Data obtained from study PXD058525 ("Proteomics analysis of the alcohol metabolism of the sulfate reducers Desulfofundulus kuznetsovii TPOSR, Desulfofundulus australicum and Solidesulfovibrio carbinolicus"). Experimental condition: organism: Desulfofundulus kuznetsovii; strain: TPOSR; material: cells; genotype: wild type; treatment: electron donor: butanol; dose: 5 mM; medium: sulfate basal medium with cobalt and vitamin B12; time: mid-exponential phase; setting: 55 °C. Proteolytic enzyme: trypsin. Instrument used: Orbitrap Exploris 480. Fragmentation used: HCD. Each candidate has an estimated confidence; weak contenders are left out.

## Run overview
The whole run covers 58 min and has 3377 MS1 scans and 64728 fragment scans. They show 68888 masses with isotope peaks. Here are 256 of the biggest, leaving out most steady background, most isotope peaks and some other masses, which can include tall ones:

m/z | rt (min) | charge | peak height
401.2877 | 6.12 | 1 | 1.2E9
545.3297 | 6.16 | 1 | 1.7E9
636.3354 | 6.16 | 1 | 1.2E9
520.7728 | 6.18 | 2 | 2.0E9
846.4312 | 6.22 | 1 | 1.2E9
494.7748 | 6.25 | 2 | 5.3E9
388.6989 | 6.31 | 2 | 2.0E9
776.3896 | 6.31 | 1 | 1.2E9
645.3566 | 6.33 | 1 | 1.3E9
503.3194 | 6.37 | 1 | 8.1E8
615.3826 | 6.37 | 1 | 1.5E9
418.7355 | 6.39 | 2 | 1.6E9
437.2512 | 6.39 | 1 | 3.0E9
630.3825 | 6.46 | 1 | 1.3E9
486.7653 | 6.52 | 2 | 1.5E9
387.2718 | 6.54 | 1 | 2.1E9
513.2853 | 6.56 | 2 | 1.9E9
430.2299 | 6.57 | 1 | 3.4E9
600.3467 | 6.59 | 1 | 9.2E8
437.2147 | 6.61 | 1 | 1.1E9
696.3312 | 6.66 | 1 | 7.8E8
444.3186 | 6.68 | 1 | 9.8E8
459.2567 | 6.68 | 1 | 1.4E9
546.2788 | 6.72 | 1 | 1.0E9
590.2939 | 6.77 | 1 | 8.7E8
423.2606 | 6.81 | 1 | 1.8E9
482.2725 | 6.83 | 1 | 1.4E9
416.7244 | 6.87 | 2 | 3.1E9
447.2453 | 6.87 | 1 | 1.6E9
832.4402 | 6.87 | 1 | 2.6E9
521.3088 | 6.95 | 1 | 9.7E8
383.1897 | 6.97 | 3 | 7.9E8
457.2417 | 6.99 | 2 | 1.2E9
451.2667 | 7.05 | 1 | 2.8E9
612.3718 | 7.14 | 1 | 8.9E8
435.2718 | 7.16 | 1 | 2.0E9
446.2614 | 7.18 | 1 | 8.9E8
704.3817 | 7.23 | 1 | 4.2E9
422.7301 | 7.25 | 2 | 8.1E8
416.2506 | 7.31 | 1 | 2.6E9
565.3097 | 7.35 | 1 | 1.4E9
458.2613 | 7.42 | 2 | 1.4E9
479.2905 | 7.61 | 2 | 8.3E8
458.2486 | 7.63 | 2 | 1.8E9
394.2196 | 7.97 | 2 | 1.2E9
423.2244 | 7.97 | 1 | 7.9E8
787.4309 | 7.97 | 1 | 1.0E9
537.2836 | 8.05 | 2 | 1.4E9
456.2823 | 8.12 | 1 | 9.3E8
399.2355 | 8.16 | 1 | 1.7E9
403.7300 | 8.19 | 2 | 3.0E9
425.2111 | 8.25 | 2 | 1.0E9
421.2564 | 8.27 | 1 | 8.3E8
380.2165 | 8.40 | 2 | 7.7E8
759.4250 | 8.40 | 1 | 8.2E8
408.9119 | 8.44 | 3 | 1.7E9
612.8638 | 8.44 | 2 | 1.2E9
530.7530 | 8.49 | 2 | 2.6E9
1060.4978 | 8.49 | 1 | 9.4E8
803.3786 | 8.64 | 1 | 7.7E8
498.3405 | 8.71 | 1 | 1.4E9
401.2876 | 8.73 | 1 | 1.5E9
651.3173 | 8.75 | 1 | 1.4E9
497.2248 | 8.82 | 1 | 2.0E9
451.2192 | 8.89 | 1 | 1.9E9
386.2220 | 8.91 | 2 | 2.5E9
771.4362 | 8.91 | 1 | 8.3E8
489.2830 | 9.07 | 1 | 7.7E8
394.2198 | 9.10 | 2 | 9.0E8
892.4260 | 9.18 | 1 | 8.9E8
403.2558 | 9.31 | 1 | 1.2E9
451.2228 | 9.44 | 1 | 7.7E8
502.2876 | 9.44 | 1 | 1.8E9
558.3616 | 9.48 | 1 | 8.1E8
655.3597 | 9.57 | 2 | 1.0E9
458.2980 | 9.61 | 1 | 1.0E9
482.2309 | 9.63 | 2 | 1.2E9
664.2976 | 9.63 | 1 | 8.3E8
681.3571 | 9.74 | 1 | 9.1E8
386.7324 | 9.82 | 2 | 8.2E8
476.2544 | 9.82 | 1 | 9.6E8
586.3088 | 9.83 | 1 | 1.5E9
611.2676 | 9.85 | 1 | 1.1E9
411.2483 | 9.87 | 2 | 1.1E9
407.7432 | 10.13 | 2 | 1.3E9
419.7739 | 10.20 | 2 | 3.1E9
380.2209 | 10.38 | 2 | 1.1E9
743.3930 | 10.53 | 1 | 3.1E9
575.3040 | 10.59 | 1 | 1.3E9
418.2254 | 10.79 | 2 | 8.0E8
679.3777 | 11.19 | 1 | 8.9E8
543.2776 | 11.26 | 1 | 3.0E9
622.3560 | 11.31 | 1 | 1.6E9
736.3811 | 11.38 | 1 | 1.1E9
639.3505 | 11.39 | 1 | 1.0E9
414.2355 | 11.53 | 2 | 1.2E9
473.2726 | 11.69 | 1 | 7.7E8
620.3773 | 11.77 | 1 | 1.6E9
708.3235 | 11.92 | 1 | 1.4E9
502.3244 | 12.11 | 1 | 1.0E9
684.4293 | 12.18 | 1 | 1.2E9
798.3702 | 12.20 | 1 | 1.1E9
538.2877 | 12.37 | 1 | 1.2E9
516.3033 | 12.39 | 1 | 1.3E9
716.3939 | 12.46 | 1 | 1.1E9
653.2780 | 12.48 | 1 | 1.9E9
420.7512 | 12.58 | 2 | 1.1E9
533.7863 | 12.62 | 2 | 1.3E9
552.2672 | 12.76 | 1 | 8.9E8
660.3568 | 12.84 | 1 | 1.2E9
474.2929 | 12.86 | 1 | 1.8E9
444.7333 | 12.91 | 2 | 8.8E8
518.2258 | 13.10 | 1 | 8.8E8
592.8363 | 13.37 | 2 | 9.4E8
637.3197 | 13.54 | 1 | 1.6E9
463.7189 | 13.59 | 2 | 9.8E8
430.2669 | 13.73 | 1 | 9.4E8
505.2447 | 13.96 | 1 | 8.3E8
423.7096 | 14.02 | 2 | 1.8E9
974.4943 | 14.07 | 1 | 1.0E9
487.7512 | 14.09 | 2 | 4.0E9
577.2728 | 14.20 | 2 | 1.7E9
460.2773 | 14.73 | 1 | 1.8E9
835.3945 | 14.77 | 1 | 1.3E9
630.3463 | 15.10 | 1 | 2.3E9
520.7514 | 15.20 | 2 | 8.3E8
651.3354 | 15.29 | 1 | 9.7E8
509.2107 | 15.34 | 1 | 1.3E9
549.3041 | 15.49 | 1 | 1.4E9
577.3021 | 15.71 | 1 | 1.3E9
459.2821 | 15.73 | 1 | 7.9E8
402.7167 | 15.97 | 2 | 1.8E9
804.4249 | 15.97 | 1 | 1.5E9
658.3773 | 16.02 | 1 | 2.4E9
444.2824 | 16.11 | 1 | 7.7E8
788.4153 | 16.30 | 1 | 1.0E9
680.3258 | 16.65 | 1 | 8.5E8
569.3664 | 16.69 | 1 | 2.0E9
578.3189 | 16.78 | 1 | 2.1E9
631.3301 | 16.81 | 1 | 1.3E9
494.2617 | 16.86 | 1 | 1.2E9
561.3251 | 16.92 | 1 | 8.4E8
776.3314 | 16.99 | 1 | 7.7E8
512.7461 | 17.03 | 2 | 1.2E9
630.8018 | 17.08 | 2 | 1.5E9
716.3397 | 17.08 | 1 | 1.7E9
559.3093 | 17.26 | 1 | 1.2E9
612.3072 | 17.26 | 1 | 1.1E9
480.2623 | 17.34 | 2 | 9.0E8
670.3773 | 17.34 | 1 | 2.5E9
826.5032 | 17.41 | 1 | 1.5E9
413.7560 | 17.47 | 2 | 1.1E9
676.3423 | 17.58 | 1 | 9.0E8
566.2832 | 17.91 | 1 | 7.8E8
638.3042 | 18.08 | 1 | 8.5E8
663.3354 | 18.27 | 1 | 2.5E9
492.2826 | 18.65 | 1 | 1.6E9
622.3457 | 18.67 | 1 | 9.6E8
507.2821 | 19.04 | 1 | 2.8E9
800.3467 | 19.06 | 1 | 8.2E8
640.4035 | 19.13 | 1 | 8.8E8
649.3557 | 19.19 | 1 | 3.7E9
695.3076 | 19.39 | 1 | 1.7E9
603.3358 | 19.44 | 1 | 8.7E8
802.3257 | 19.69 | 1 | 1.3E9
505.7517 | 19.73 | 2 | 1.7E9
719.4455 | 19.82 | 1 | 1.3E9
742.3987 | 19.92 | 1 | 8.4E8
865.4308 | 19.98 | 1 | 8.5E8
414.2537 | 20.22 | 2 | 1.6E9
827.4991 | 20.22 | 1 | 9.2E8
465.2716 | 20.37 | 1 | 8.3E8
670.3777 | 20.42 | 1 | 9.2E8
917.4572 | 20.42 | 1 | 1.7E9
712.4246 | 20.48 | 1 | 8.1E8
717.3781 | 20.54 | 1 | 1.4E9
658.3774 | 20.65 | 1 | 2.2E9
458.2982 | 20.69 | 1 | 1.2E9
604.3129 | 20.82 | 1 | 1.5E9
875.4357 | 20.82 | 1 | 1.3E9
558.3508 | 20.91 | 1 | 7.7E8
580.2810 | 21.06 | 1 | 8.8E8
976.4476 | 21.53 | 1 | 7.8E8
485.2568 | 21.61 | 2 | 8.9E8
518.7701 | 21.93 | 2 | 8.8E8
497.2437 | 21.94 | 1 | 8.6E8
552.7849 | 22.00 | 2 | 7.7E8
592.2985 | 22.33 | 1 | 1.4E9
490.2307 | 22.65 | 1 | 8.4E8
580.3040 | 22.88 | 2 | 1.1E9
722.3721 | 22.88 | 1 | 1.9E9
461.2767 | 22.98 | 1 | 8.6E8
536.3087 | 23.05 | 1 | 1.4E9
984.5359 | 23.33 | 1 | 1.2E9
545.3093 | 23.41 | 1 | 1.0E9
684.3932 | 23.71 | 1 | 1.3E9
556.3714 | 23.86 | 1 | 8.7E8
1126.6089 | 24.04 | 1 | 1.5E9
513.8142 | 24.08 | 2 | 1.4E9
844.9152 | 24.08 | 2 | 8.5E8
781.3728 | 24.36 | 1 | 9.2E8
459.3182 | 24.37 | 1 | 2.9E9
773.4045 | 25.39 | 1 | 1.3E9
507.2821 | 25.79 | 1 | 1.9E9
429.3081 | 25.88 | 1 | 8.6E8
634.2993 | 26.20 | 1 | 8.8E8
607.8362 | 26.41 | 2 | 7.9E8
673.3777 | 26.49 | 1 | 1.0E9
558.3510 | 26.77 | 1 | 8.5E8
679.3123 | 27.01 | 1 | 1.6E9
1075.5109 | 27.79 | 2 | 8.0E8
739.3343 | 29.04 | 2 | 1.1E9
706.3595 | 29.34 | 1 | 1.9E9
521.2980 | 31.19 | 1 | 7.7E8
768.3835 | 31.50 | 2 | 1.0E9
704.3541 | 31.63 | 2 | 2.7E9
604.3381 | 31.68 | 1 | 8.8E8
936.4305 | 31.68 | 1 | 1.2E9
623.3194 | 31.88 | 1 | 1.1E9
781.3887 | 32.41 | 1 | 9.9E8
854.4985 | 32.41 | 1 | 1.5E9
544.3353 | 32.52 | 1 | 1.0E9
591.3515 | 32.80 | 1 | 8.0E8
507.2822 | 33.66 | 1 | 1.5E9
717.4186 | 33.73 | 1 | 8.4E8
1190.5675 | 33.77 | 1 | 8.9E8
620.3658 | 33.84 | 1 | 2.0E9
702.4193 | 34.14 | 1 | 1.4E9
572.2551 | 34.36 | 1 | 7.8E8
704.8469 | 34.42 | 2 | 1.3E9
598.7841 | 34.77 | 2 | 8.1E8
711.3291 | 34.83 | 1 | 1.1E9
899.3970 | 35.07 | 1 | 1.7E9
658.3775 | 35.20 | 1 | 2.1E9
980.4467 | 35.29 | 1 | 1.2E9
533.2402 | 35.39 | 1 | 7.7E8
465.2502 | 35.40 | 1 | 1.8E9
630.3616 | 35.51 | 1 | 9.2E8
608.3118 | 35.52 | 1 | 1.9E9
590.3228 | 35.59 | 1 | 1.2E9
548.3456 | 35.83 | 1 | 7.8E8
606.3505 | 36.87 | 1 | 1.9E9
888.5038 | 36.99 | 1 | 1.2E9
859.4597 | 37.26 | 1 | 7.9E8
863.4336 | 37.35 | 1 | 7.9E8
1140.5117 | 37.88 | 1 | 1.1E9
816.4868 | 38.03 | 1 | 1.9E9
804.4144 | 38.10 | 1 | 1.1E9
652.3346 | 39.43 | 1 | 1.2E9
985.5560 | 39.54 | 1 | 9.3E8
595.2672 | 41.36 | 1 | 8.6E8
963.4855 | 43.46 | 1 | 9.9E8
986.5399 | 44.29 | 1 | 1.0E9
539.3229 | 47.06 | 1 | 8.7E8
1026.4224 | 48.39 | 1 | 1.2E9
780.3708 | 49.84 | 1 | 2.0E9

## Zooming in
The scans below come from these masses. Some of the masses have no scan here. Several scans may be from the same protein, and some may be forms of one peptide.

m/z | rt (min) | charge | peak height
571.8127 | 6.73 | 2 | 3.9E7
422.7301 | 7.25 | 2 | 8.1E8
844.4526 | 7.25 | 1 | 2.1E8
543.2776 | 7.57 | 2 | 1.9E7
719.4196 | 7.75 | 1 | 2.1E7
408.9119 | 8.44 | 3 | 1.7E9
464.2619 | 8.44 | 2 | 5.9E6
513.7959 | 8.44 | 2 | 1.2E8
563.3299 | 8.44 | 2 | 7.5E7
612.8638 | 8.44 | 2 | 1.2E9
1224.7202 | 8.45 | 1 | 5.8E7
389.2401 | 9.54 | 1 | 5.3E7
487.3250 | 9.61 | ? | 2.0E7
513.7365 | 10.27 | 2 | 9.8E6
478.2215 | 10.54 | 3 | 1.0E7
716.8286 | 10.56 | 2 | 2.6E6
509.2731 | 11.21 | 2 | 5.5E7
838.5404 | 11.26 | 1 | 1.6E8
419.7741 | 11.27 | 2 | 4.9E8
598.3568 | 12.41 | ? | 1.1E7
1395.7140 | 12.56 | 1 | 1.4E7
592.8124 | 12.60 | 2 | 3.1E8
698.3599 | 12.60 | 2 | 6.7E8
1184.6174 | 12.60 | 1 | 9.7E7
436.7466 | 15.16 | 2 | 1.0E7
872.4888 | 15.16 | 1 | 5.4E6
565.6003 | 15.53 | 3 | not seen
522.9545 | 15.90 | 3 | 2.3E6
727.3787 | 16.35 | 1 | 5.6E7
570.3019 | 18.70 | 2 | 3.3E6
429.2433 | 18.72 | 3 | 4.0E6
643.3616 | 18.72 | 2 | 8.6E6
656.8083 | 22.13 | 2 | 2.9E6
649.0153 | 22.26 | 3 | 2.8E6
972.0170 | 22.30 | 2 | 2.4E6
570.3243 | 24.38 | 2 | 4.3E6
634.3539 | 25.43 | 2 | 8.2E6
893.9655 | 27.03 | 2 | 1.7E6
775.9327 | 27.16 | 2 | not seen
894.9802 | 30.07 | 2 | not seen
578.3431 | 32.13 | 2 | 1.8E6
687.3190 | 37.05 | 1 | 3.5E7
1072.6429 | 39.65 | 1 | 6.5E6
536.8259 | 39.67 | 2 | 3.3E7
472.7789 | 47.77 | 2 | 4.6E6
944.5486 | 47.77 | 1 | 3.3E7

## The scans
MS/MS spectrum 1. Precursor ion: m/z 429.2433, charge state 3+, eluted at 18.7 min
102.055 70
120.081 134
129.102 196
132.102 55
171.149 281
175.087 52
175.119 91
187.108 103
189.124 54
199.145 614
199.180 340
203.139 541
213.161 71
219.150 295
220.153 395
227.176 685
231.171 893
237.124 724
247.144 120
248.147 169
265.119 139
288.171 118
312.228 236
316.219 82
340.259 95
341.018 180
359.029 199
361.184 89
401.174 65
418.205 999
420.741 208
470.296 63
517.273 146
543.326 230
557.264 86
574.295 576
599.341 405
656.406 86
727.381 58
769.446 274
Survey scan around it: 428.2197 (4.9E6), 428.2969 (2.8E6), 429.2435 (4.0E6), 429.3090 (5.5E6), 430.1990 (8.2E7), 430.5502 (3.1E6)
Suggested sequence: KLLDEIGLGGDR
Confidence in the match: fairly confident
From: F420-non-reducing hydrogenase subunit D (SAMN02745218_02315, A0A1M5BU17, Desulfofundulus australicus)
Annotated peaks:
574.295 y6
599.341 b5
769.446 b7
517.273 y5
175.119 y1
557.264 y6-NH3
102.055 imm(E)
470.296 b4

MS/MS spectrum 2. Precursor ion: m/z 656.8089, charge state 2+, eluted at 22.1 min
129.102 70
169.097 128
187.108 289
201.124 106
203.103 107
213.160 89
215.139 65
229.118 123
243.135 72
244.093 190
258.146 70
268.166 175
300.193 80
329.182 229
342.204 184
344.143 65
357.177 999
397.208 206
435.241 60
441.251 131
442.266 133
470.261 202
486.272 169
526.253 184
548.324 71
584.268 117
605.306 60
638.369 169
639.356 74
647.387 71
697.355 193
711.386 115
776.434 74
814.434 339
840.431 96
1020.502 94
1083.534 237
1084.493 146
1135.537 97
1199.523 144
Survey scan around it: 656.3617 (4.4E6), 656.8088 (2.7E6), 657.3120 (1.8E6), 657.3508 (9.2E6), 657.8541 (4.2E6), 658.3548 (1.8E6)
Suggested sequence: IDDEEYLIM[+15.9949]R
Confidence in the match: fairly confident
From: Co-chaperonin GroES (groES, A0A1M6E6F8, Desulfofundulus thermosubterraneus)
Annotated peaks:
1084.493 y8
1199.523 y9
229.118 b2
711.386 y5
201.124 a2
840.431 y6
1020.502 y8-CH4SO
776.434 y6-CH4SO
647.387 y5-CH4SO
548.324 y4
344.143 b3
435.241 y3

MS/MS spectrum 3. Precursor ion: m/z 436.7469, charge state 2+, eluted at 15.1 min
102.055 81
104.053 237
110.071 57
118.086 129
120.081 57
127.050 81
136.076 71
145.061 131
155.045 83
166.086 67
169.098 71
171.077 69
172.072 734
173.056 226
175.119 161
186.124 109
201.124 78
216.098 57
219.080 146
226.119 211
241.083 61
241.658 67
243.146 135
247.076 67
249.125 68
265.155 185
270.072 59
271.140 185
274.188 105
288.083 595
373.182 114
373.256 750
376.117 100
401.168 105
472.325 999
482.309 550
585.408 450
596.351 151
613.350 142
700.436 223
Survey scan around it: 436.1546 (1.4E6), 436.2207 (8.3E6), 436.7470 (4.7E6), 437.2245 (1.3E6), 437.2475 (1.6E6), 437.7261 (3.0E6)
Suggested sequence: DGDLVVVR
Confidence in the match: confident
From: LexA repressor (lexA, A0A1M6BKH9, Desulfofundulus thermosubterraneus)
Annotated peaks:
472.325 y4
373.256 y3
288.083 b3
585.408 y5
173.056 b2
700.436 y6
175.119 y1
145.061 a2
274.188 y2
401.168 b4
155.045 b2-H2O
270.072 b3-H2O

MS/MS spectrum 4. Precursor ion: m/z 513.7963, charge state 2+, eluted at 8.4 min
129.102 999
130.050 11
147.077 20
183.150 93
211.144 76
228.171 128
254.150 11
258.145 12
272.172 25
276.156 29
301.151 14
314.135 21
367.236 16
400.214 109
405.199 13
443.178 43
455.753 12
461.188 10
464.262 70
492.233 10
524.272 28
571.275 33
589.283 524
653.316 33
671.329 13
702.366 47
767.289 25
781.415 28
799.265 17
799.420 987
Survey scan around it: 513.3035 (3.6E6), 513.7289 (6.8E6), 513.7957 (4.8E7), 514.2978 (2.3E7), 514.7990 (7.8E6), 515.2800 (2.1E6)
Suggested sequence: VKPLPSEEK
Confidence in the match: confident
From: Co-chaperonin GroES (groES, A0A1M6E6F8, Desulfofundulus thermosubterraneus)
Annotated peaks:
129.102 y1-H2O
799.420 y7
589.283 y5
228.171 b2
400.214 y7(2+)
211.144 b2-NH3
464.262 y8(2+)
702.366 y6
443.178 internal PSEE
571.275 y5-H2O
653.316 internal PLPSEE
276.156 y2
524.272 internal PLPSE
781.415 y7-H2O
314.135 internal PSE
405.199 y3
455.753 y8-NH3(2+)
258.145 y2-H2O
492.233 y4

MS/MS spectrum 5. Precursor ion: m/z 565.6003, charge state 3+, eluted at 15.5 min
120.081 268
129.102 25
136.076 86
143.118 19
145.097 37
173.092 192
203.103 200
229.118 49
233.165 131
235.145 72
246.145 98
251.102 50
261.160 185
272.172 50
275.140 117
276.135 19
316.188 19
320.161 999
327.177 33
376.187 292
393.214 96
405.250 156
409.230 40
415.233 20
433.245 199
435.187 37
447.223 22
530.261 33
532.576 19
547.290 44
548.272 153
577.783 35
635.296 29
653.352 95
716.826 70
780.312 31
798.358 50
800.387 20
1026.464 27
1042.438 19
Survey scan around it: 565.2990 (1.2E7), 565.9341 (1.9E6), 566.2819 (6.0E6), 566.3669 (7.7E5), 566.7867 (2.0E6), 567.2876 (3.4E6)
Suggested sequence: VYYDKEEDPFHPR
Confidence in the match: confident
From: Heterodisulfide reductase subunit B (SAMN02745218_02308, A0A1M5BTH2, Desulfofundulus australicus)
Annotated peaks:
120.081 imm(F)
653.352 y5
136.076 imm(Y)
235.145 a2
716.826 y11(2+)
272.172 y2
409.230 y3
577.783 y9(2+)
327.177 y5(2+)
635.296 y10(2+)
1026.464 y8
1042.438 b8
532.576 y12(3+)

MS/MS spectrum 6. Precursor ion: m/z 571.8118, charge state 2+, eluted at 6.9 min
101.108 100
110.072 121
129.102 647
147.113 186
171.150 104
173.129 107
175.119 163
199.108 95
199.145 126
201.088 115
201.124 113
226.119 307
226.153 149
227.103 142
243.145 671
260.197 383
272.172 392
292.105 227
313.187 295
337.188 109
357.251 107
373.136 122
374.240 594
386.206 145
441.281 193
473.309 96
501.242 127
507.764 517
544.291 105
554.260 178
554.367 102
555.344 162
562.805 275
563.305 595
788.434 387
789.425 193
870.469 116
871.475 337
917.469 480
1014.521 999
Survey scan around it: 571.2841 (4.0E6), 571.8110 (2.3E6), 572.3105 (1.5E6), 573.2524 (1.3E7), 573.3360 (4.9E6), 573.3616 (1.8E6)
Suggested sequence: KPEGQVELSR
Confidence in the match: leaning
From: Aldehyde ferredoxin oxidoreductase (GFC01_00320, A0A6N7IN37, Desulfofundulus thermobenzoicus), if the peptide is right
Annotated peaks:
1014.521 y9
563.305 p-NH3(2+)
507.764 y9(2+)
917.469 y8
788.434 y7
562.805 p-H2O(2+)
175.119 y1
226.153 b2
386.206 y7-NH3(2+)
337.188 b3-H2O
101.108 a1

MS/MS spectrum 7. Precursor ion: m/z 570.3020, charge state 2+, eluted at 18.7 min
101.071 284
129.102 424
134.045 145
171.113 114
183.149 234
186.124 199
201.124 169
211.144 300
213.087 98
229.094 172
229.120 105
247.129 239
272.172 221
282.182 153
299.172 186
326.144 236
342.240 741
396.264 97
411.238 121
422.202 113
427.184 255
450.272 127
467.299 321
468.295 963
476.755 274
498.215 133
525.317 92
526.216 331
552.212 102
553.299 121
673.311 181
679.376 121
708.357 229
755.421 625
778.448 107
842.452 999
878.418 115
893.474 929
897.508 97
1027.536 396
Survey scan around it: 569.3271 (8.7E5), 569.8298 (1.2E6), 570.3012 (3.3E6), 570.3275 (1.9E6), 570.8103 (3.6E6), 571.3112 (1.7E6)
Suggested sequence: GKPLAPDVDLD
Confidence in the match: confident
From: ATP-dependent zinc metalloprotease FtsH (ftsH, A0A1M6DXY9, Desulfofundulus thermosubterraneus)
Annotated peaks:
893.474 b9
467.299 b5
427.184 internal PDVD
247.129 y2
186.124 b2
673.311 y6
282.182 internal PLA
134.045 y1
450.272 b5-NH3
679.376 b7
778.448 b8
229.120 y2-H2O
396.264 b4

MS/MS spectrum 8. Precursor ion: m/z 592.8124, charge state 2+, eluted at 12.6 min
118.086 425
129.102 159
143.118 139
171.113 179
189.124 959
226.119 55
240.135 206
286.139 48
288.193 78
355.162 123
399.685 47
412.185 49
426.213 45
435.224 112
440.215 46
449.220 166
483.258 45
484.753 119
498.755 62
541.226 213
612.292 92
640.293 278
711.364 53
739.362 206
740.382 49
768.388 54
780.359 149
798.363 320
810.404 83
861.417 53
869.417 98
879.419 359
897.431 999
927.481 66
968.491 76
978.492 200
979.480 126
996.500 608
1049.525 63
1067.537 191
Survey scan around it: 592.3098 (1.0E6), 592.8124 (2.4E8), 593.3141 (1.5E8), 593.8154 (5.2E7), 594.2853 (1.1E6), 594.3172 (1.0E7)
Suggested sequence: EKPQEGEVVAV
Confidence in the match: confident
From: Co-chaperonin GroES (groES, A0A1M6E6F8, Desulfofundulus thermosubterraneus)
Annotated peaks:
897.431 b8
189.124 y2
996.500 b9
118.086 y1
879.419 b8-H2O
798.363 b7
640.293 internal PQEGEV
541.226 internal PQEGE
240.135 b2-H2O
978.492 b9-H2O
1067.537 b10
171.113 y2-H2O
449.220 b8(2+)
780.359 b7-H2O
979.480 b9-NH3
355.162 internal PQE
288.193 y3
927.481 y9
1049.525 b10-H2O
498.755 b9(2+)
226.119 internal PQ
412.185 internal PQEG
286.139 internal GEV
399.685 b7(2+)
440.215 b8-H2O(2+)
483.258 b4

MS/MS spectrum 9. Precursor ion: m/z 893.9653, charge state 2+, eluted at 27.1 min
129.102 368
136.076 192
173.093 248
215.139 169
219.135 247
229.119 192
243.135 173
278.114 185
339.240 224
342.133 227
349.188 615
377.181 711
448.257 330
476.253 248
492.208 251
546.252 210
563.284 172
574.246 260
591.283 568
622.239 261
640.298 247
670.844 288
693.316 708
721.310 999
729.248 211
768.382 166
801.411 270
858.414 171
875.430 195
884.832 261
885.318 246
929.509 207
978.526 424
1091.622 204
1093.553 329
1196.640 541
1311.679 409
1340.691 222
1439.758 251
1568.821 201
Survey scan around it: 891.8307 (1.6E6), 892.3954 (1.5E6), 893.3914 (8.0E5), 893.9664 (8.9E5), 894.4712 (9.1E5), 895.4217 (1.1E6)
Suggested sequence: VGGYVDPLKPEGQVELS
Confidence in the match: confident
From: Aldehyde ferredoxin oxidoreductase (GFC01_00320, A0A6N7IN37, Desulfofundulus thermobenzoicus)
Annotated peaks:
377.181 b4
349.188 a4
591.283 b6
1196.640 y11
1311.679 y12
129.102 a2
448.257 a5
670.844 b13(2+)
801.411 b8
1439.758 b14
476.253 b5
640.298 internal PEGQVE
219.135 y2
339.240 internal PLK
1340.691 b13
929.509 b9
1568.821 b15
136.076 imm(Y)
278.114 internal GGY
563.284 a6
858.414 y8

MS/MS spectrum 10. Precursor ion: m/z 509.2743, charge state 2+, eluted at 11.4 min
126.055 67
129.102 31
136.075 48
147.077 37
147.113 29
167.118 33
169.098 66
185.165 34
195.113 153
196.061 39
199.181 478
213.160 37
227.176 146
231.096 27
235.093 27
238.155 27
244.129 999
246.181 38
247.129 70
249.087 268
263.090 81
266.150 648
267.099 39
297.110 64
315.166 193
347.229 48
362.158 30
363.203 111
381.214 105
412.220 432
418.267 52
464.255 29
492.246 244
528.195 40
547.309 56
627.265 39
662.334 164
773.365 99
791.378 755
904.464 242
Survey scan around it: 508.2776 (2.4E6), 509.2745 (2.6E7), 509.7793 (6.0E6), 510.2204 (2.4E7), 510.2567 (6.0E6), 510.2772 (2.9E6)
Suggested sequence: LLEDEATVK
Confidence in the match: fairly confident
From: LexA repressor (lexA, A0A1M6BKH9, Desulfofundulus thermosubterraneus)
Annotated peaks:
791.378 y7
199.181 a2
904.464 y8
662.334 y6
227.176 b2
773.365 y7-H2O
547.309 y5
418.267 y4
347.229 y3
246.181 y2
129.102 y1-H2O
147.113 y1

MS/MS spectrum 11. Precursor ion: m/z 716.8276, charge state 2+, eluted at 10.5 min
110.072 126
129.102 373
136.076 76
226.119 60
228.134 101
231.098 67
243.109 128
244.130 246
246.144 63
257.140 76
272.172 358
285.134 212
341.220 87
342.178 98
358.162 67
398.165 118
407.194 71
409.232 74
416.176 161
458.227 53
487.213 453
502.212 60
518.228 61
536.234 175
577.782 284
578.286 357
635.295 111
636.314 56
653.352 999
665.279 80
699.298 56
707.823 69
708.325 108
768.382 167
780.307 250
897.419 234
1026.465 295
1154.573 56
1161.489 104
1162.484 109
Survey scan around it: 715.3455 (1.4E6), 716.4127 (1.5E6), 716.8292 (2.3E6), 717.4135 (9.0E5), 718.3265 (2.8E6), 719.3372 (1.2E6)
Relative to scan 5, this peptide measures about 262.14 Da lighter. Shared peaks include that scan's y2, y3, y5, y8, y9(2+) and y10(2+). Moved by the same mass: that scan's b8 to 780.307 (b6 here).
Suggested sequence: YDKEEDPFHPR
Confidence in the match: confident
From: Heterodisulfide reductase subunit B (SAMN02745218_02308, A0A1M5BTH2, Desulfofundulus australicus)
Annotated peaks:
653.352 y5
272.172 y2
578.286 y9(2+) iso1
1026.465 y8
577.782 y9(2+)
780.307 b6
244.130 internal DK
897.419 y7
285.134 internal FH
536.234 b4
768.382 y6
110.072 imm(H)
635.295 y10(2+)
1162.484 b9 iso1
708.325 p-NH3(2+)
1161.489 b9
665.279 b5
257.140 internal FH-CO
136.076 imm(Y)
409.232 y3
407.194 b3
707.823 p-H2O(2+)
518.228 b4-H2O
502.212 internal DKEE
1154.573 y9

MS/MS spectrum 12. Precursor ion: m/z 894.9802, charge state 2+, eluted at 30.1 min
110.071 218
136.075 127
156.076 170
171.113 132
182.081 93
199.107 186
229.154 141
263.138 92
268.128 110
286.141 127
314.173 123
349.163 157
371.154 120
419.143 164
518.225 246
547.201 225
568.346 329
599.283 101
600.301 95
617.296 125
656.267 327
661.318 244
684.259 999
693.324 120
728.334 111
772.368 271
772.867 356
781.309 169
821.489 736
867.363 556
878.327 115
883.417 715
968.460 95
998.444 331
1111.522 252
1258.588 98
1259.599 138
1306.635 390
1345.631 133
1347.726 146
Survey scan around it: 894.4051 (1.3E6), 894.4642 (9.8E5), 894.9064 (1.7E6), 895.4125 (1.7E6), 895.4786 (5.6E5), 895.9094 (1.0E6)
Suggested sequence: GLVGDPSDNIPGVPGIGPK
Confidence in the match: tentative
From: DNA polymerase I (polA, A0A1M6FAG6, Desulfofundulus thermosubterraneus), if the peptide is right
Annotated peaks:
821.489 y9
568.346 y6
1347.726 y14
171.113 b2
968.460 b10

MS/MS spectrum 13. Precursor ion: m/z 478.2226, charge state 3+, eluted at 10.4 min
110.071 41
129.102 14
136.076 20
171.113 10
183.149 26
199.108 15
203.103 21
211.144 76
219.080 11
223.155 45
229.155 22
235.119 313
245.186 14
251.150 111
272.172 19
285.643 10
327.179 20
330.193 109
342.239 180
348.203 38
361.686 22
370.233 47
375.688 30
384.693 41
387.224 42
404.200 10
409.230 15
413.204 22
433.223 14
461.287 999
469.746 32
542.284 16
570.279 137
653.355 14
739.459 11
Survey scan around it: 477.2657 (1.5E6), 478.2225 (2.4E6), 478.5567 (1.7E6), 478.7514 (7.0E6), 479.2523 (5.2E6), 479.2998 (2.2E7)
The same neutral mass as scan 11, in a different charge state and at about the same time. Recurring here: that scan's y2, y3 and y5.
Suggested sequence: YDKEEDPFHPR
Confidence in the match: leaning
From: Heterodisulfide reductase subunit B (SAMN02745218_02308, A0A1M5BTH2, Desulfofundulus australicus), if the peptide is right
Annotated peaks:
384.693 y6(2+)
110.071 imm(H)
375.688 y6-H2O(2+)
136.076 imm(Y)
327.179 y5(2+)
272.172 y2
409.230 y3
653.355 y5

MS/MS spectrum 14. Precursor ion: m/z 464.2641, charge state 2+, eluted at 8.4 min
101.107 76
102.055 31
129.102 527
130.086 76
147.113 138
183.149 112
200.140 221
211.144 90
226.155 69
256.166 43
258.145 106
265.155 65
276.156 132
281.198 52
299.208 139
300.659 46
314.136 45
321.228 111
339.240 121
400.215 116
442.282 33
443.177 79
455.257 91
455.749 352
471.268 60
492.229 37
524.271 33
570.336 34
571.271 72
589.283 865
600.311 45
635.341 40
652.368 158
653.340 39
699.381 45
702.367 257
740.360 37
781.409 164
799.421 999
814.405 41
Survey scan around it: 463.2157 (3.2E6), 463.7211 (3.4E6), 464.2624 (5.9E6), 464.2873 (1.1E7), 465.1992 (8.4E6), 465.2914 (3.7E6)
Compared with scan 4, this peptide measures about 99.06 Da lighter. The two peak together, so the shorter may have broken off the longer in the ion source. The peaks in common include scan 4's y2, y4, y5, y6, y7 and y7(2+).
Suggested sequence: KPLPSEEK
Confidence in the match: confident
From: Co-chaperonin GroES (groES, A0A1M6E6F8, Desulfofundulus thermosubterraneus)
Annotated peaks:
799.421 y7
589.283 y5
129.102 y1-H2O
455.749 p-NH3(2+)
702.367 y6
781.409 b7
652.368 b6
147.113 y1
276.156 y2
339.240 b3
400.215 y7(2+)
183.149 internal PL-CO
321.228 b3-H2O
258.145 y2-H2O
455.257 p-H2O(2+)
211.144 internal PL
443.177 internal PSEE
130.086 y1-NH3
101.107 a1
571.271 y5-H2O
226.155 b2
314.136 internal PSE
635.341 b6-NH3
492.229 y4
524.271 internal PLPSE
102.055 imm(E)

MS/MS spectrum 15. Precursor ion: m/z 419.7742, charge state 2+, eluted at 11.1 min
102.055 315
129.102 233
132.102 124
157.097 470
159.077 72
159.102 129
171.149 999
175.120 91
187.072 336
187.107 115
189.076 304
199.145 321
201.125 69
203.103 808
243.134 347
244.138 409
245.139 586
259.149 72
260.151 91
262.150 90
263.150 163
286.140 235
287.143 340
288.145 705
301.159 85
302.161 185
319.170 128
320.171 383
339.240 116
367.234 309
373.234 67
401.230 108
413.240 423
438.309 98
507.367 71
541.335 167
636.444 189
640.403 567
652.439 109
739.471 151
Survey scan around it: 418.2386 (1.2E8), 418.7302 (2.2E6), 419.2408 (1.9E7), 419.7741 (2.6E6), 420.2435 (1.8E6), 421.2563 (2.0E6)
Suggested sequence: VVVKPLPS
Confidence in the match: confident
From: Co-chaperonin GroES (groES, A0A1M6E6F8, Desulfofundulus thermosubterraneus)
Annotated peaks:
171.149 a2
203.103 y2
640.403 y6
413.240 y4
199.145 b2
636.444 b6
541.335 y5
739.471 y7
339.240 internal KPL
438.309 internal VKPL

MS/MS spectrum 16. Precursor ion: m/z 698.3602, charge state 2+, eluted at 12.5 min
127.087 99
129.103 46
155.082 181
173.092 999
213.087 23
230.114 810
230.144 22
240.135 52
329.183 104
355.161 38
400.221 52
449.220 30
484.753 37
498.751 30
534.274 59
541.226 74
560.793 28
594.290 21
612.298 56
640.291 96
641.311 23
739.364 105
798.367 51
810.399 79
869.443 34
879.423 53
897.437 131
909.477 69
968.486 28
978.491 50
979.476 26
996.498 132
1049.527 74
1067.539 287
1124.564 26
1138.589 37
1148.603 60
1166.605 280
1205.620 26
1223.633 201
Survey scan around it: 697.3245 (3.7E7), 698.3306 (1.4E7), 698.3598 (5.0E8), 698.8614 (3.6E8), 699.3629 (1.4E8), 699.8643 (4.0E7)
Compared with scan 8, the neutral mass is about 211.10 Da heavier. The two peak together, so the shorter may have broken off the longer in the ion source. Recurring here: that scan's b7, b8, b8(2+), b9, b9(2+) and b10. Moved by the same mass: scan 8's y1 to 329.183 (y4 here), y2 to 400.221 (y5 here), y9 to 1138.589 (y12 here).
Suggested sequence: EKPQEGEVVAVGPG
Confidence in the match: confident
From: Co-chaperonin GroES (groES, A0A1M6E6F8, Desulfofundulus thermosubterraneus)
Annotated peaks:
173.092 y2
230.114 y3
1067.539 b10
1166.605 b11
1223.633 b12
155.082 y2-H2O
996.498 b9
897.437 b8
329.183 y4
640.291 internal PQEGEV
541.226 internal PQEGE
1049.527 b10-H2O
1148.603 b11-H2O
534.274 b10(2+)
612.298 b5
879.423 b8-H2O
400.221 y5
240.135 b2-H2O
798.367 b7
978.491 b9-H2O
355.161 internal PQE
1138.589 y12
869.443 a8
449.220 b8(2+)
498.751 b9(2+)
1205.620 b12-H2O
979.476 b9-NH3
594.290 b5-H2O

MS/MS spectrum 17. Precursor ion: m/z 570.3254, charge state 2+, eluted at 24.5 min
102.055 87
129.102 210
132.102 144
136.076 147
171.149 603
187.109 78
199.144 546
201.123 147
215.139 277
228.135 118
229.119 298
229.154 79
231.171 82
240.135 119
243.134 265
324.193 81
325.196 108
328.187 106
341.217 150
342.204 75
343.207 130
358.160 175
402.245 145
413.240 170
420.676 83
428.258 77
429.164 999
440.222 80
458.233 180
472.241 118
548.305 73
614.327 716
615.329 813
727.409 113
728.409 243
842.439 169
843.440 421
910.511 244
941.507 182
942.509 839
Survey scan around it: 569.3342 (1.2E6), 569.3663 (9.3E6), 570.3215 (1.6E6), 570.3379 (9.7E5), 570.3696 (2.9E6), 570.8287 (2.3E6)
Suggested sequence: VVVDIPDVAGR
Confidence in the match: confident
From: ATP-dependent zinc metalloprotease FtsH (ftsH, A0A1M6DXY9, Desulfofundulus thermosubterraneus)
Annotated peaks:
614.327 y6
171.149 a2
199.144 b2
941.507 y9
413.240 b4
842.439 y8
402.245 y4
228.135 internal VAG
727.409 y7
328.187 internal VDI

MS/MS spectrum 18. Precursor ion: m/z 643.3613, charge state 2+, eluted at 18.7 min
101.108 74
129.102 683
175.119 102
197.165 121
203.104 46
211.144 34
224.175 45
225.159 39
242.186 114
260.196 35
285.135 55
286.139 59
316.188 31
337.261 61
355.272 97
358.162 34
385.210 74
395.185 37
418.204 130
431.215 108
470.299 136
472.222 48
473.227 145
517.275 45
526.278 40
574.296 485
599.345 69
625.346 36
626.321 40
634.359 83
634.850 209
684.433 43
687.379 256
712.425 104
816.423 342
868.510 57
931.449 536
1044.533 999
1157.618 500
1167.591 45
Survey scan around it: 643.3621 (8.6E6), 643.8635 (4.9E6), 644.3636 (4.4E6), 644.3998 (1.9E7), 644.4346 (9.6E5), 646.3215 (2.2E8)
The same neutral mass as scan 1, in a different charge state and at about the same time. Recurring here: scan 1's b4, b5, y1, y5 and y6.
Suggested sequence: KLLDEIGLGGDR
Confidence in the match: confident
From: F420-non-reducing hydrogenase subunit D (SAMN02745218_02315, A0A1M5BU17, Desulfofundulus australicus)
Annotated peaks:
1044.533 y10
931.449 y9
1157.618 y11
574.296 y6
816.423 y8
687.379 y7
634.850 p-NH3(2+)
470.299 b4
242.186 b2
712.425 b6
175.119 y1
355.272 b3
634.359 p-H2O(2+)
101.108 a1
599.345 b5
337.261 b3-H2O
224.175 b2-H2O
517.275 y5
684.433 a6
225.159 b2-NH3
358.162 internal LDE

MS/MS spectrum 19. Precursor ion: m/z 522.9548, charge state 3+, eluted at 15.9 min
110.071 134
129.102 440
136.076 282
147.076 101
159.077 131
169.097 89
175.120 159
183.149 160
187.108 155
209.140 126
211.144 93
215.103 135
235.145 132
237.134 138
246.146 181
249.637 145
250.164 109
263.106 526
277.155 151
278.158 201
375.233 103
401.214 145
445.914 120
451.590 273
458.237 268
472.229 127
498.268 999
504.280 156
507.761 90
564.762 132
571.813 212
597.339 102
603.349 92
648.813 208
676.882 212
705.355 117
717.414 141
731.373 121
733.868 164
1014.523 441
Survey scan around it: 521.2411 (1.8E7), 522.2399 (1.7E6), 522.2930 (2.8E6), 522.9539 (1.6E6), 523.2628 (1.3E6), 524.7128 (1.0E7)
Suggested sequence: VDPLKPEGQVELSR
Confidence in the match: confident
From: Aldehyde ferredoxin oxidoreductase (GFC01_00320, A0A6N7IN37, Desulfofundulus thermobenzoicus)
Annotated peaks:
1014.523 y9
451.590 y12(3+)
676.882 y12(2+)
571.813 y10(2+)
175.120 y1
504.280 y4
187.108 a2
215.103 b2
375.233 y3
603.349 y5
507.761 y9(2+)

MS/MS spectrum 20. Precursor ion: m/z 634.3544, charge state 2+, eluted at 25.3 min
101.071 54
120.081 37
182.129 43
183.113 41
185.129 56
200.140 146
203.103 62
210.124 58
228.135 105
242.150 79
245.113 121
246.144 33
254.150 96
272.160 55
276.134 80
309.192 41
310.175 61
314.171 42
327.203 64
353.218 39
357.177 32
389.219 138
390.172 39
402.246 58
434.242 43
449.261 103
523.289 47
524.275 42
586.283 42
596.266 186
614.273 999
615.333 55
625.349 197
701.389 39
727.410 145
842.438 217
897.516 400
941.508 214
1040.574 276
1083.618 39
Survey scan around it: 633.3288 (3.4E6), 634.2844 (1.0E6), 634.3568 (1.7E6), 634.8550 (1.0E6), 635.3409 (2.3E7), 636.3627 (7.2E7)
Relative to scan 17, this peptide measures about 128.06 Da heavier. The peaks in common include that scan's y4, y7, y8 and y9. Shifted by that mass: scan 17's b2 to 327.203 (b3 here).
Suggested sequence: QVVVDIPDVAGR
Confidence in the match: fairly confident
From: ATP-dependent zinc metalloprotease FtsH (ftsH, A0A1M6DXY9, Desulfofundulus thermosubterraneus)
Annotated peaks:
1040.574 y10
842.438 y8
941.508 y9
625.349 p-H2O(2+)
200.140 a2
727.410 y7
228.135 b2
327.203 b3
310.175 b3-NH3
210.124 b2-H2O
402.246 y4
101.071 a1
523.289 b5-H2O
314.171 internal VVD
524.275 b5-NH3
309.192 b3-H2O

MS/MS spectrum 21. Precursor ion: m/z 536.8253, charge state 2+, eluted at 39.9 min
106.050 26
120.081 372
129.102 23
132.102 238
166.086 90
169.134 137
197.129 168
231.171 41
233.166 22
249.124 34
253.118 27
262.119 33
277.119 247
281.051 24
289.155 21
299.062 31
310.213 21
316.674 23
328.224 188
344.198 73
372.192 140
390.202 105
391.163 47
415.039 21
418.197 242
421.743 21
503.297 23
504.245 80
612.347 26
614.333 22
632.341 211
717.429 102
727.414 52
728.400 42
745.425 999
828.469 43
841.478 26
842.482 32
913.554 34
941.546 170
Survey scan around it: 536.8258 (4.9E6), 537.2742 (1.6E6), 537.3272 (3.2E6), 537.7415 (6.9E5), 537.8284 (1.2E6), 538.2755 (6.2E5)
Suggested sequence: KINFEIPVL
Confidence in the match: confident
From: Heterodisulfide reductase subunit B (SAMN02745218_02308, A0A1M5BTH2, Desulfofundulus australicus)
Annotated peaks:
745.425 b6
120.081 imm(F)
277.119 internal FE
132.102 y1
632.341 b5
328.224 y3
941.546 b8
197.129 internal PV
372.192 internal FEI-H2O
169.134 internal PV-CO
390.202 internal FEI
717.429 a6
504.245 internal INFE
727.414 b6-H2O
391.163 internal NFE
728.400 b6-NH3
231.171 y2
249.124 internal FE-CO
913.554 a8
262.119 internal NF
842.482 b7
316.674 b5(2+)
503.297 b4
614.333 b5-H2O
421.743 b7(2+)
310.213 y3-H2O

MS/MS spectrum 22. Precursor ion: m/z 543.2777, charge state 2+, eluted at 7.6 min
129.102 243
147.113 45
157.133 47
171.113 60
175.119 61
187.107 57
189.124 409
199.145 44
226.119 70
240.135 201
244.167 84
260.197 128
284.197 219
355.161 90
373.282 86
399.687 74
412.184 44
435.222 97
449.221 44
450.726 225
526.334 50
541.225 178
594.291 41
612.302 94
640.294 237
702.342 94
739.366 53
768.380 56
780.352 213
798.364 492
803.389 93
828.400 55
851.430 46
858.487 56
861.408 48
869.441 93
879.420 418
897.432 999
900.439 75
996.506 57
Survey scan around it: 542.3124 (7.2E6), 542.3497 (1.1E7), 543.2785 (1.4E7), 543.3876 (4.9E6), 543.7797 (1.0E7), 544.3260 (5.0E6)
Against scan 8, this peptide measures about 99.07 Da lighter. Shared peaks include scan 8's b7, b7(2+), b8, b8(2+) and b9. Shifted by that mass: that scan's y3 to 189.124 (y2 here).
Suggested sequence: EKPQEGEVVA
Confidence in the match: confident
From: Co-chaperonin GroES (groES, A0A1M6E6F8, Desulfofundulus thermosubterraneus)
Annotated peaks:
897.432 b8
798.364 b7
879.420 b8-H2O
189.124 y2
640.294 internal PQEGEV
780.352 b7-H2O
240.135 b2-H2O
541.225 internal PQEGE
612.302 b5
869.441 a8
355.161 internal PQE
399.687 b7(2+)
226.119 internal PQ
171.113 y2-H2O
996.506 b9
449.221 b8(2+)
412.184 internal PQEG
199.145 internal VV
594.291 b5-H2O

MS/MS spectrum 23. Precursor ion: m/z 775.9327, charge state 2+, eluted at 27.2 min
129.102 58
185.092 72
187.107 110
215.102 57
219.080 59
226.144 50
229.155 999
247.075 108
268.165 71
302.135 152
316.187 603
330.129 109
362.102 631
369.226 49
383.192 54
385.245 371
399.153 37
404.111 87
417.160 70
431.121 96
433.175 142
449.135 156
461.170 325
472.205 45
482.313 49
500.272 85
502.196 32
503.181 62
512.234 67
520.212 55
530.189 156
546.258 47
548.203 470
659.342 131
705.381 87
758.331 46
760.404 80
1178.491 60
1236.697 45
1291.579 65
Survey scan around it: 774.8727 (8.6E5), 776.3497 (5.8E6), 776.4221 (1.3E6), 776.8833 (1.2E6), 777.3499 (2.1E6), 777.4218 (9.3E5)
Suggested sequence: GTGVAEQDVVIIPRP
Confidence in the match: fairly confident
From: Stage III sporulation protein AH (SAMN02745219_01755, A0A1M6GJE4, Desulfofundulus thermosubterraneus)
Annotated peaks:
369.226 y3
482.313 y4
758.331 b8
1236.697 y11

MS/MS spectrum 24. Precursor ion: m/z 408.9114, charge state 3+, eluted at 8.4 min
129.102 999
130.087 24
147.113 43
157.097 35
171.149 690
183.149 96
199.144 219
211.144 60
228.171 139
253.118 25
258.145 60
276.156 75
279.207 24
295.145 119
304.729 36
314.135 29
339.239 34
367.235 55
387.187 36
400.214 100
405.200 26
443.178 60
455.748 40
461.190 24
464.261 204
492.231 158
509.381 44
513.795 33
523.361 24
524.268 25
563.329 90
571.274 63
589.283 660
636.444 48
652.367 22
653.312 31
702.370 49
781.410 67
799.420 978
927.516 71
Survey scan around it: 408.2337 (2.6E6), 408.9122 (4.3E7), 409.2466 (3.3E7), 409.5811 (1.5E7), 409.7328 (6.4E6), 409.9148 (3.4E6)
Against scan 4, this peptide measures about 198.13 Da heavier. The two peak together, so the shorter may have broken off the longer in the ion source. Recurring here: that scan's y2, y3, y4, y5, y6, y7, y7(2+) and y8(2+).
Suggested sequence: VVVKPLPSEEK
Confidence in the match: confident
From: Co-chaperonin GroES (groES, A0A1M6E6F8, Desulfofundulus thermosubterraneus)
Annotated peaks:
129.102 y1-H2O
799.420 y7
171.149 a2
589.283 y5
199.144 b2
464.261 y8(2+)
492.231 y4
228.171 internal VK
295.145 y5(2+)
400.214 y7(2+)
183.149 internal PL-CO
563.329 y10(2+)
276.156 y2
927.516 y8
781.410 y7-H2O
571.274 y5-H2O
211.144 internal PL
258.145 y2-H2O
443.178 internal PSEE
702.370 y6
636.444 b6
147.113 y1
455.748 y8-NH3(2+)
387.187 y3-H2O
339.239 internal KPL
513.795 y9(2+)
653.312 internal PLPSEE
314.135 internal PSE
405.200 y3
524.268 internal PLPSE
130.087 y1-NH3
523.361 b5

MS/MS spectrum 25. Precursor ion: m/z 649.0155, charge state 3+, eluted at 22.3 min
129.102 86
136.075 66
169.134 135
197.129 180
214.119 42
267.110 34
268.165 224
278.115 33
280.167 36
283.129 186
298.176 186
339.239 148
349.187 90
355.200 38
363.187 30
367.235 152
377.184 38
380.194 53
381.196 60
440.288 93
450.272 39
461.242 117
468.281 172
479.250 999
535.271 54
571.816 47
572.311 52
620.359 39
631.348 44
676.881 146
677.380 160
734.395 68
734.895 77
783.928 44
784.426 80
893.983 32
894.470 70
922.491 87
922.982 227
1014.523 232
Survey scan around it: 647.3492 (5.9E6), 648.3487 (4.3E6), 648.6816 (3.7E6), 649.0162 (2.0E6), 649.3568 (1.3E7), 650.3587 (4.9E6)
Suggested sequence: VGGYVDPLKPEGQVELSR at M+2
Confidence in the match: fairly confident
From: Aldehyde ferredoxin oxidoreductase (GFC01_00320, A0A6N7IN37, Desulfofundulus thermobenzoicus)
Annotated peaks:
1014.523 y9
677.380 y12(2+) iso1
676.881 y12(2+)
349.187 a4
922.491 y17(2+)
129.102 a2
784.426 y14(2+) iso1
734.895 y13(2+) iso1
734.395 y13(2+)
136.075 imm(Y)
571.816 y10(2+)
783.928 y14(2+)
214.119 b3
377.184 b4
893.983 y16(2+)

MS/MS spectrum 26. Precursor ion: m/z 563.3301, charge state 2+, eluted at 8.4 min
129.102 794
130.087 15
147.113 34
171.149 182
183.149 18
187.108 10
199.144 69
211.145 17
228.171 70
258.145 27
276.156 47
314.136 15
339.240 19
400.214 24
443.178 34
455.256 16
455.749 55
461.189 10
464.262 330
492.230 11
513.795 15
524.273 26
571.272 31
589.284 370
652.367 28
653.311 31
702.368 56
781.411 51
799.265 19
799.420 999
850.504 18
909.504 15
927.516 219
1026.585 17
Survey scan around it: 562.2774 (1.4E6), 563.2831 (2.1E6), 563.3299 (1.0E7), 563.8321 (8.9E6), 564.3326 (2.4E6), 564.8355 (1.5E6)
Relative to scan 24, this peptide measures about 99.07 Da lighter. The two peak together, so the shorter may have broken off the longer in the ion source. Recurring here: that scan's y4, y5, y6, y7, y7(2+), y8, y8(2+) and y9(2+).
Suggested sequence: VVKPLPSEEK
Confidence in the match: confident
From: Co-chaperonin GroES (groES, A0A1M6E6F8, Desulfofundulus thermosubterraneus)
Annotated peaks:
799.420 y7
129.102 y1-H2O
589.284 y5
464.262 y8(2+)
927.516 y8
171.149 a2
228.171 internal VK
199.144 b2
702.368 y6
455.749 y8-NH3(2+)
781.411 y7-H2O
276.156 y2
147.113 y1
443.178 internal PSEE
653.311 internal PLPSEE
571.272 y5-H2O
258.145 y2-H2O
524.273 internal PLPSE
400.214 y7(2+)
339.240 internal KPL
850.504 b8
183.149 internal PL-CO
1026.585 y9
211.145 internal PL
455.256 y8-H2O(2+)
130.087 y1-NH3
513.795 y9(2+)
909.504 y8-H2O
314.136 internal PSE
492.230 y4

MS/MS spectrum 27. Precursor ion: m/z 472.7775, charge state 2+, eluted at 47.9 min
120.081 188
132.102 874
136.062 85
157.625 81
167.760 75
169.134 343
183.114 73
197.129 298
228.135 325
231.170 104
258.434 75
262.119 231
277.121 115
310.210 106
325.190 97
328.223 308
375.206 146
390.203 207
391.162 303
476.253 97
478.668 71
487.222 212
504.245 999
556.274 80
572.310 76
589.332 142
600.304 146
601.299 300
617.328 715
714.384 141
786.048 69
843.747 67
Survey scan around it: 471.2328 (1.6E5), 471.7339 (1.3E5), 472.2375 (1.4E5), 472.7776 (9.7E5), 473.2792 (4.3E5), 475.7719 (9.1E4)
Relative to scan 21, the neutral mass is about 128.10 Da lighter. Shared peaks include scan 21's y1, y2 and y3. Shifted by that mass: that scan's b4 to 375.206 (b3 here), b5 to 504.245 (b4 here), b6 to 617.328 (b5 here), b7 to 714.384 (b6 here).
Suggested sequence: INFEIPVL
Confidence in the match: confident
From: Heterodisulfide reductase subunit B (SAMN02745218_02308, A0A1M5BTH2, Desulfofundulus australicus)
Annotated peaks:
504.245 b4
132.102 y1
617.328 b5
169.134 internal PV-CO
228.135 b2
328.223 y3
391.162 internal NFE
197.129 internal PV
262.119 internal NF
487.222 b4-NH3
390.203 internal FEI
120.081 imm(F)
375.206 b3
600.304 b5-NH3
589.332 a5
714.384 b6
277.121 internal FE
310.210 y3-H2O
231.170 y2
476.253 a4

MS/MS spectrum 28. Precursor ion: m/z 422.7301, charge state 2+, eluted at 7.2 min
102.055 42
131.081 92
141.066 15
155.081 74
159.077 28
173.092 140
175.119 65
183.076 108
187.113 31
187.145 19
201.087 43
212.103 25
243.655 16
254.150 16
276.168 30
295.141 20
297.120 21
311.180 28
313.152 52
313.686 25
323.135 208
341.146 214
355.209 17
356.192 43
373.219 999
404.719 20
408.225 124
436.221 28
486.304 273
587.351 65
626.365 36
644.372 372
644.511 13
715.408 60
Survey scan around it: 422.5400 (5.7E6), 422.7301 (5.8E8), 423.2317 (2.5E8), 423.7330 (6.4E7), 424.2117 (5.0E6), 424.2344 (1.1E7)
Suggested sequence: EAGTLPTR
Confidence in the match: confident
From: Aldehyde ferredoxin oxidoreductase (GFC01_00320, A0A6N7IN37, Desulfofundulus thermobenzoicus)
Annotated peaks:
373.219 y3
644.372 y6
486.304 y4
341.146 b4-H2O
173.092 a2
183.076 b2-H2O
131.081 internal GT-CO
587.351 y5
175.119 y1
715.408 y7
356.192 y3-NH3
201.087 b2
102.055 a1
626.365 y6-H2O
276.168 y2
159.077 internal GT
313.686 y6-H2O(2+)
355.209 y3-H2O
243.655 y4(2+)
141.066 internal GT-H2O

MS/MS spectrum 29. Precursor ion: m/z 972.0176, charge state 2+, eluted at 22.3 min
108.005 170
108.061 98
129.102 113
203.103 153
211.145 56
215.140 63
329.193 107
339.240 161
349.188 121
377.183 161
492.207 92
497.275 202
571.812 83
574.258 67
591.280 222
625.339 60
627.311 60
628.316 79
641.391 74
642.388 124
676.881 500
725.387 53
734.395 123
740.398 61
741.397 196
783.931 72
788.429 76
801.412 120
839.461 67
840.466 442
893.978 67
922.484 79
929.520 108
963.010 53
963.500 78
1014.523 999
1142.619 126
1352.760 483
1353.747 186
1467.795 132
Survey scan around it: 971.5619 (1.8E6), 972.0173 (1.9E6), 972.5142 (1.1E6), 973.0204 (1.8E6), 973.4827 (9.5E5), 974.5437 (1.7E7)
Relative to scan 9, the neutral mass is about 156.10 Da heavier. The peaks in common include that scan's b4, b6, b8 and b9. Shifted by that mass: scan 9's y8 to 1014.523 (y9 here), y11 to 1352.760 (y12 here), y12 to 1467.795 (y13 here).
Suggested sequence: VGGYVDPLKPEGQVELSR
Confidence in the match: fairly confident
From: Aldehyde ferredoxin oxidoreductase (GFC01_00320, A0A6N7IN37, Desulfofundulus thermobenzoicus)
Annotated peaks:
1014.523 y9
676.881 y12(2+)
1352.760 y12
591.280 b6
339.240 internal PLK
377.183 b4
1467.795 y13
1142.619 y10
734.395 y13(2+)
349.188 a4
801.412 b8
129.102 a2
929.520 b9
571.812 y10(2+)
922.484 y17(2+)
963.500 p-NH3(2+)
788.429 y7
783.931 y14(2+)
893.978 y16(2+)
211.145 internal PL
725.387 y13-H2O(2+)
963.010 p-H2O(2+)

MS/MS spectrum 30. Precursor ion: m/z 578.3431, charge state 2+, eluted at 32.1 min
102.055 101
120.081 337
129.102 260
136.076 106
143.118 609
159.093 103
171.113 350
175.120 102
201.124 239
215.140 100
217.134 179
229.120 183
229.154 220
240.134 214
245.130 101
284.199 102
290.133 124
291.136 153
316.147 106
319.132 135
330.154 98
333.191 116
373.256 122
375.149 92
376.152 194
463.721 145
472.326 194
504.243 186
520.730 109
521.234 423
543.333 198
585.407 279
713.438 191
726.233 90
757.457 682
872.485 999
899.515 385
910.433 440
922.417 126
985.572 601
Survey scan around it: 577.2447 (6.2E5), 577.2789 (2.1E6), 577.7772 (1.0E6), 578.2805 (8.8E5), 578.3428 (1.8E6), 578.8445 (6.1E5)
Relative to scan 3, the neutral mass is about 283.19 Da heavier. Recurring here: scan 3's y1, y3, y4 and y5.
Suggested sequence: GILDGDLVVVR
Confidence in the match: confident
From: LexA repressor (lexA, A0A1M6BKH9, Desulfofundulus thermosubterraneus)
Annotated peaks:
872.485 y8
757.457 y7
143.118 a2
985.572 y9
171.113 b2
585.407 y5
201.124 internal LD-CO
472.326 y4
229.120 internal LD
373.256 y3
284.199 b3
175.120 y1

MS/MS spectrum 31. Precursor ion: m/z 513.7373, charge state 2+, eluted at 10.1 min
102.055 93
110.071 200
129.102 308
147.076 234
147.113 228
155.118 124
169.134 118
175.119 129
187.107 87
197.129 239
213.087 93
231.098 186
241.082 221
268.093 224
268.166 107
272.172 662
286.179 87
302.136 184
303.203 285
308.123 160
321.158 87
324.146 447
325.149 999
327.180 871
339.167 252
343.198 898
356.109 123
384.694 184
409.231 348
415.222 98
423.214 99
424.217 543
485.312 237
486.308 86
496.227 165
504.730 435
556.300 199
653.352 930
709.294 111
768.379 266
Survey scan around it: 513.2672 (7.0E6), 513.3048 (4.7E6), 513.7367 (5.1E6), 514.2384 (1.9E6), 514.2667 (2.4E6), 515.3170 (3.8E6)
Compared with scan 11, this peptide measures about 406.18 Da lighter. The peaks in common include scan 11's y2, y3, y5 and y6.
Suggested sequence: EEDPFHPR
Confidence in the match: confident
From: Heterodisulfide reductase subunit B (SAMN02745218_02308, A0A1M5BTH2, Desulfofundulus australicus)
Annotated peaks:
653.352 y5
327.180 y5(2+)
272.172 y2
504.730 p-H2O(2+)
409.231 y3
768.379 y6
241.082 b2-H2O
110.071 imm(H)
556.300 y4
231.098 a2
384.694 y6(2+)
175.119 y1
356.109 b3-H2O
213.087 internal DP
102.055 a1

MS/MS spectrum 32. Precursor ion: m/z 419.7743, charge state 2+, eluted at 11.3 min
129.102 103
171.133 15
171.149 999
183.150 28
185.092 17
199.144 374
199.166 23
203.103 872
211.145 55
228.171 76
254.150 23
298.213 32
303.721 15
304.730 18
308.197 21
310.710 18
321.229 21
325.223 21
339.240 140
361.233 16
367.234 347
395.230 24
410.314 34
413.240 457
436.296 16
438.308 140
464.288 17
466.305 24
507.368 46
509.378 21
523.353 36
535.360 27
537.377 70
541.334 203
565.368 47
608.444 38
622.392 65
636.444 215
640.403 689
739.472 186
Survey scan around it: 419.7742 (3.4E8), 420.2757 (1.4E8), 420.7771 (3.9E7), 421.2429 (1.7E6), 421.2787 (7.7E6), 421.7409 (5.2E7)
The same precursor as scan 15 and at about the same time. Recurring here: that scan's b2, b6, y2, y4, y5, y6 and y7.
Suggested sequence: VVVKPLPS
Confidence in the match: confident
From: Co-chaperonin GroES (groES, A0A1M6E6F8, Desulfofundulus thermosubterraneus)
Annotated peaks:
171.149 a2
203.103 y2
640.403 y6
413.240 y4
199.144 b2
636.444 b6
541.334 y5
739.472 y7
339.240 internal KPL
438.308 internal VKPL
228.171 internal VK
622.392 y6-H2O
211.145 internal PL
298.213 b3
183.150 internal PL-CO
395.230 y4-H2O
308.197 internal PLP
325.223 internal VKP
185.092 y2-H2O
361.233 y7-H2O(2+)

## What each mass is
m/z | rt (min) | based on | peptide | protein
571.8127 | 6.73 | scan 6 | KPEGQVELSR (uncertain) | Aldehyde ferredoxin oxidoreductase (A0A6N7IN37), if the peptide is right
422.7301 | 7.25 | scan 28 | EAGTLPTR | Aldehyde ferredoxin oxidoreductase (A0A6N7IN37)
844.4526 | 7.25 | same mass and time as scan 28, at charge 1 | EAGTLPTR | Aldehyde ferredoxin oxidoreductase (A0A6N7IN37)
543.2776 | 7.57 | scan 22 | EKPQEGEVVA | groES
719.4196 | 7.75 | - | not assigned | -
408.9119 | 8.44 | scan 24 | VVVKPLPSEEK | groES
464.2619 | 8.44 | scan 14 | KPLPSEEK | groES
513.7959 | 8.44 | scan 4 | VKPLPSEEK | groES
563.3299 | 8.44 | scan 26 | VVKPLPSEEK | groES
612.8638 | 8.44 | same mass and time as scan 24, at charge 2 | VVVKPLPSEEK | groES
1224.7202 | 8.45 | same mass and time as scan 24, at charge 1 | VVVKPLPSEEK | groES
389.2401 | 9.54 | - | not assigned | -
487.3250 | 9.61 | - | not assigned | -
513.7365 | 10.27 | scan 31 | EEDPFHPR | Heterodisulfide reductase subunit B (A0A1M5BTH2)
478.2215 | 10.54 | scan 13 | YDKEEDPFHPR (uncertain) | Heterodisulfide reductase subunit B (A0A1M5BTH2), if the peptide is right
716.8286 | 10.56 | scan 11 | YDKEEDPFHPR | Heterodisulfide reductase subunit B (A0A1M5BTH2)
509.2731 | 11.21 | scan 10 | LLEDEATVK | lexA
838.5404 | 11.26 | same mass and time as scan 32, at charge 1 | VVVKPLPS | groES
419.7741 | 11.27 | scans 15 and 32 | VVVKPLPS | groES
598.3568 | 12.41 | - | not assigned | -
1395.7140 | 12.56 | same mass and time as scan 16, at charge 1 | EKPQEGEVVAVGPG | groES
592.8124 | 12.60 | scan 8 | EKPQEGEVVAV | groES
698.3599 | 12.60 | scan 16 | EKPQEGEVVAVGPG | groES
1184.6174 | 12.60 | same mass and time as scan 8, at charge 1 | EKPQEGEVVAV | groES
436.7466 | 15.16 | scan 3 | DGDLVVVR | lexA
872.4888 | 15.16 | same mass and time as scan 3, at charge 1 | DGDLVVVR | lexA
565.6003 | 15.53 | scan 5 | VYYDKEEDPFHPR | Heterodisulfide reductase subunit B (A0A1M5BTH2)
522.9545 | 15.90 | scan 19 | VDPLKPEGQVELSR | Aldehyde ferredoxin oxidoreductase (A0A6N7IN37)
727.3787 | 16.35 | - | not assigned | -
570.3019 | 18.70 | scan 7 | GKPLAPDVDLD | ftsH
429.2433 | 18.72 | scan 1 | KLLDEIGLGGDR | F420-non-reducing hydrogenase subunit D (A0A1M5BU17)
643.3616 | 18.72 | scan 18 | KLLDEIGLGGDR | F420-non-reducing hydrogenase subunit D (A0A1M5BU17)
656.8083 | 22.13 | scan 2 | IDDEEYLIM[+15.9949]R | groES
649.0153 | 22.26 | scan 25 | VGGYVDPLKPEGQVELSR at M+2 | Aldehyde ferredoxin oxidoreductase (A0A6N7IN37)
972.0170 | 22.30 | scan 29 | VGGYVDPLKPEGQVELSR | Aldehyde ferredoxin oxidoreductase (A0A6N7IN37)
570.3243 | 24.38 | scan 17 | VVVDIPDVAGR | ftsH
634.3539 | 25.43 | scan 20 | QVVVDIPDVAGR | ftsH
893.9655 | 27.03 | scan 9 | VGGYVDPLKPEGQVELS | Aldehyde ferredoxin oxidoreductase (A0A6N7IN37)
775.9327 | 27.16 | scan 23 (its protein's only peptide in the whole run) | GTGVAEQDVVIIPRP | Stage III sporulation protein AH (A0A1M6GJE4) (rests on one peptide)
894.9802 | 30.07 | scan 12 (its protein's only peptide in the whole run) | GLVGDPSDNIPGVPGIGPK (uncertain) | polA, if the peptide is right (rests on one peptide)
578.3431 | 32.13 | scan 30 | GILDGDLVVVR | lexA
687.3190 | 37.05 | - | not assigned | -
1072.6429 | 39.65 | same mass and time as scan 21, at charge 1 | KINFEIPVL | Heterodisulfide reductase subunit B (A0A1M5BTH2)
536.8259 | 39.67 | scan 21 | KINFEIPVL | Heterodisulfide reductase subunit B (A0A1M5BTH2)
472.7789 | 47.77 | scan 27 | INFEIPVL | Heterodisulfide reductase subunit B (A0A1M5BTH2)
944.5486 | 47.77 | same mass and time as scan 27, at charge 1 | INFEIPVL | Heterodisulfide reductase subunit B (A0A1M5BTH2)

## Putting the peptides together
- Scans 2, 4, 8, 14, 15, 16, 22, 24, 26 and 32: 9 peptides of Co-chaperonin GroES (groES, A0A1M6E6F8, Desulfofundulus thermosubterraneus). These scans cover residues 10-20, 33-46 and 77-86 of its 96 residues.
- Scans 3, 10 and 30: 3 peptides of LexA repressor (lexA, A0A1M6BKH9, Desulfofundulus thermosubterraneus). These scans cover residues 131-141 and 155-163 of its 202 residues.
- Scans 5, 11, 21, 27 and 31: 5 peptides of Heterodisulfide reductase subunit B (SAMN02745218_02308, A0A1M5BTH2, Desulfofundulus australicus). These scans cover residues 162-174 and 253-261 of its 295 residues. Scan 13 may belong here too.
- Scans 7, 17 and 20: 3 peptides of ATP-dependent zinc metalloprotease FtsH (ftsH, A0A1M6DXY9, Desulfofundulus thermosubterraneus). These scans cover residues 323-334 and 344-354 of its 610 residues.
- Scans 9, 19, 25, 28 and 29: 4 peptides of Aldehyde ferredoxin oxidoreductase (GFC01_00320, A0A6N7IN37, Desulfofundulus thermobenzoicus). These scans cover residues 254-261 and 453-470 of its 575 residues. Scan 6 may belong here too.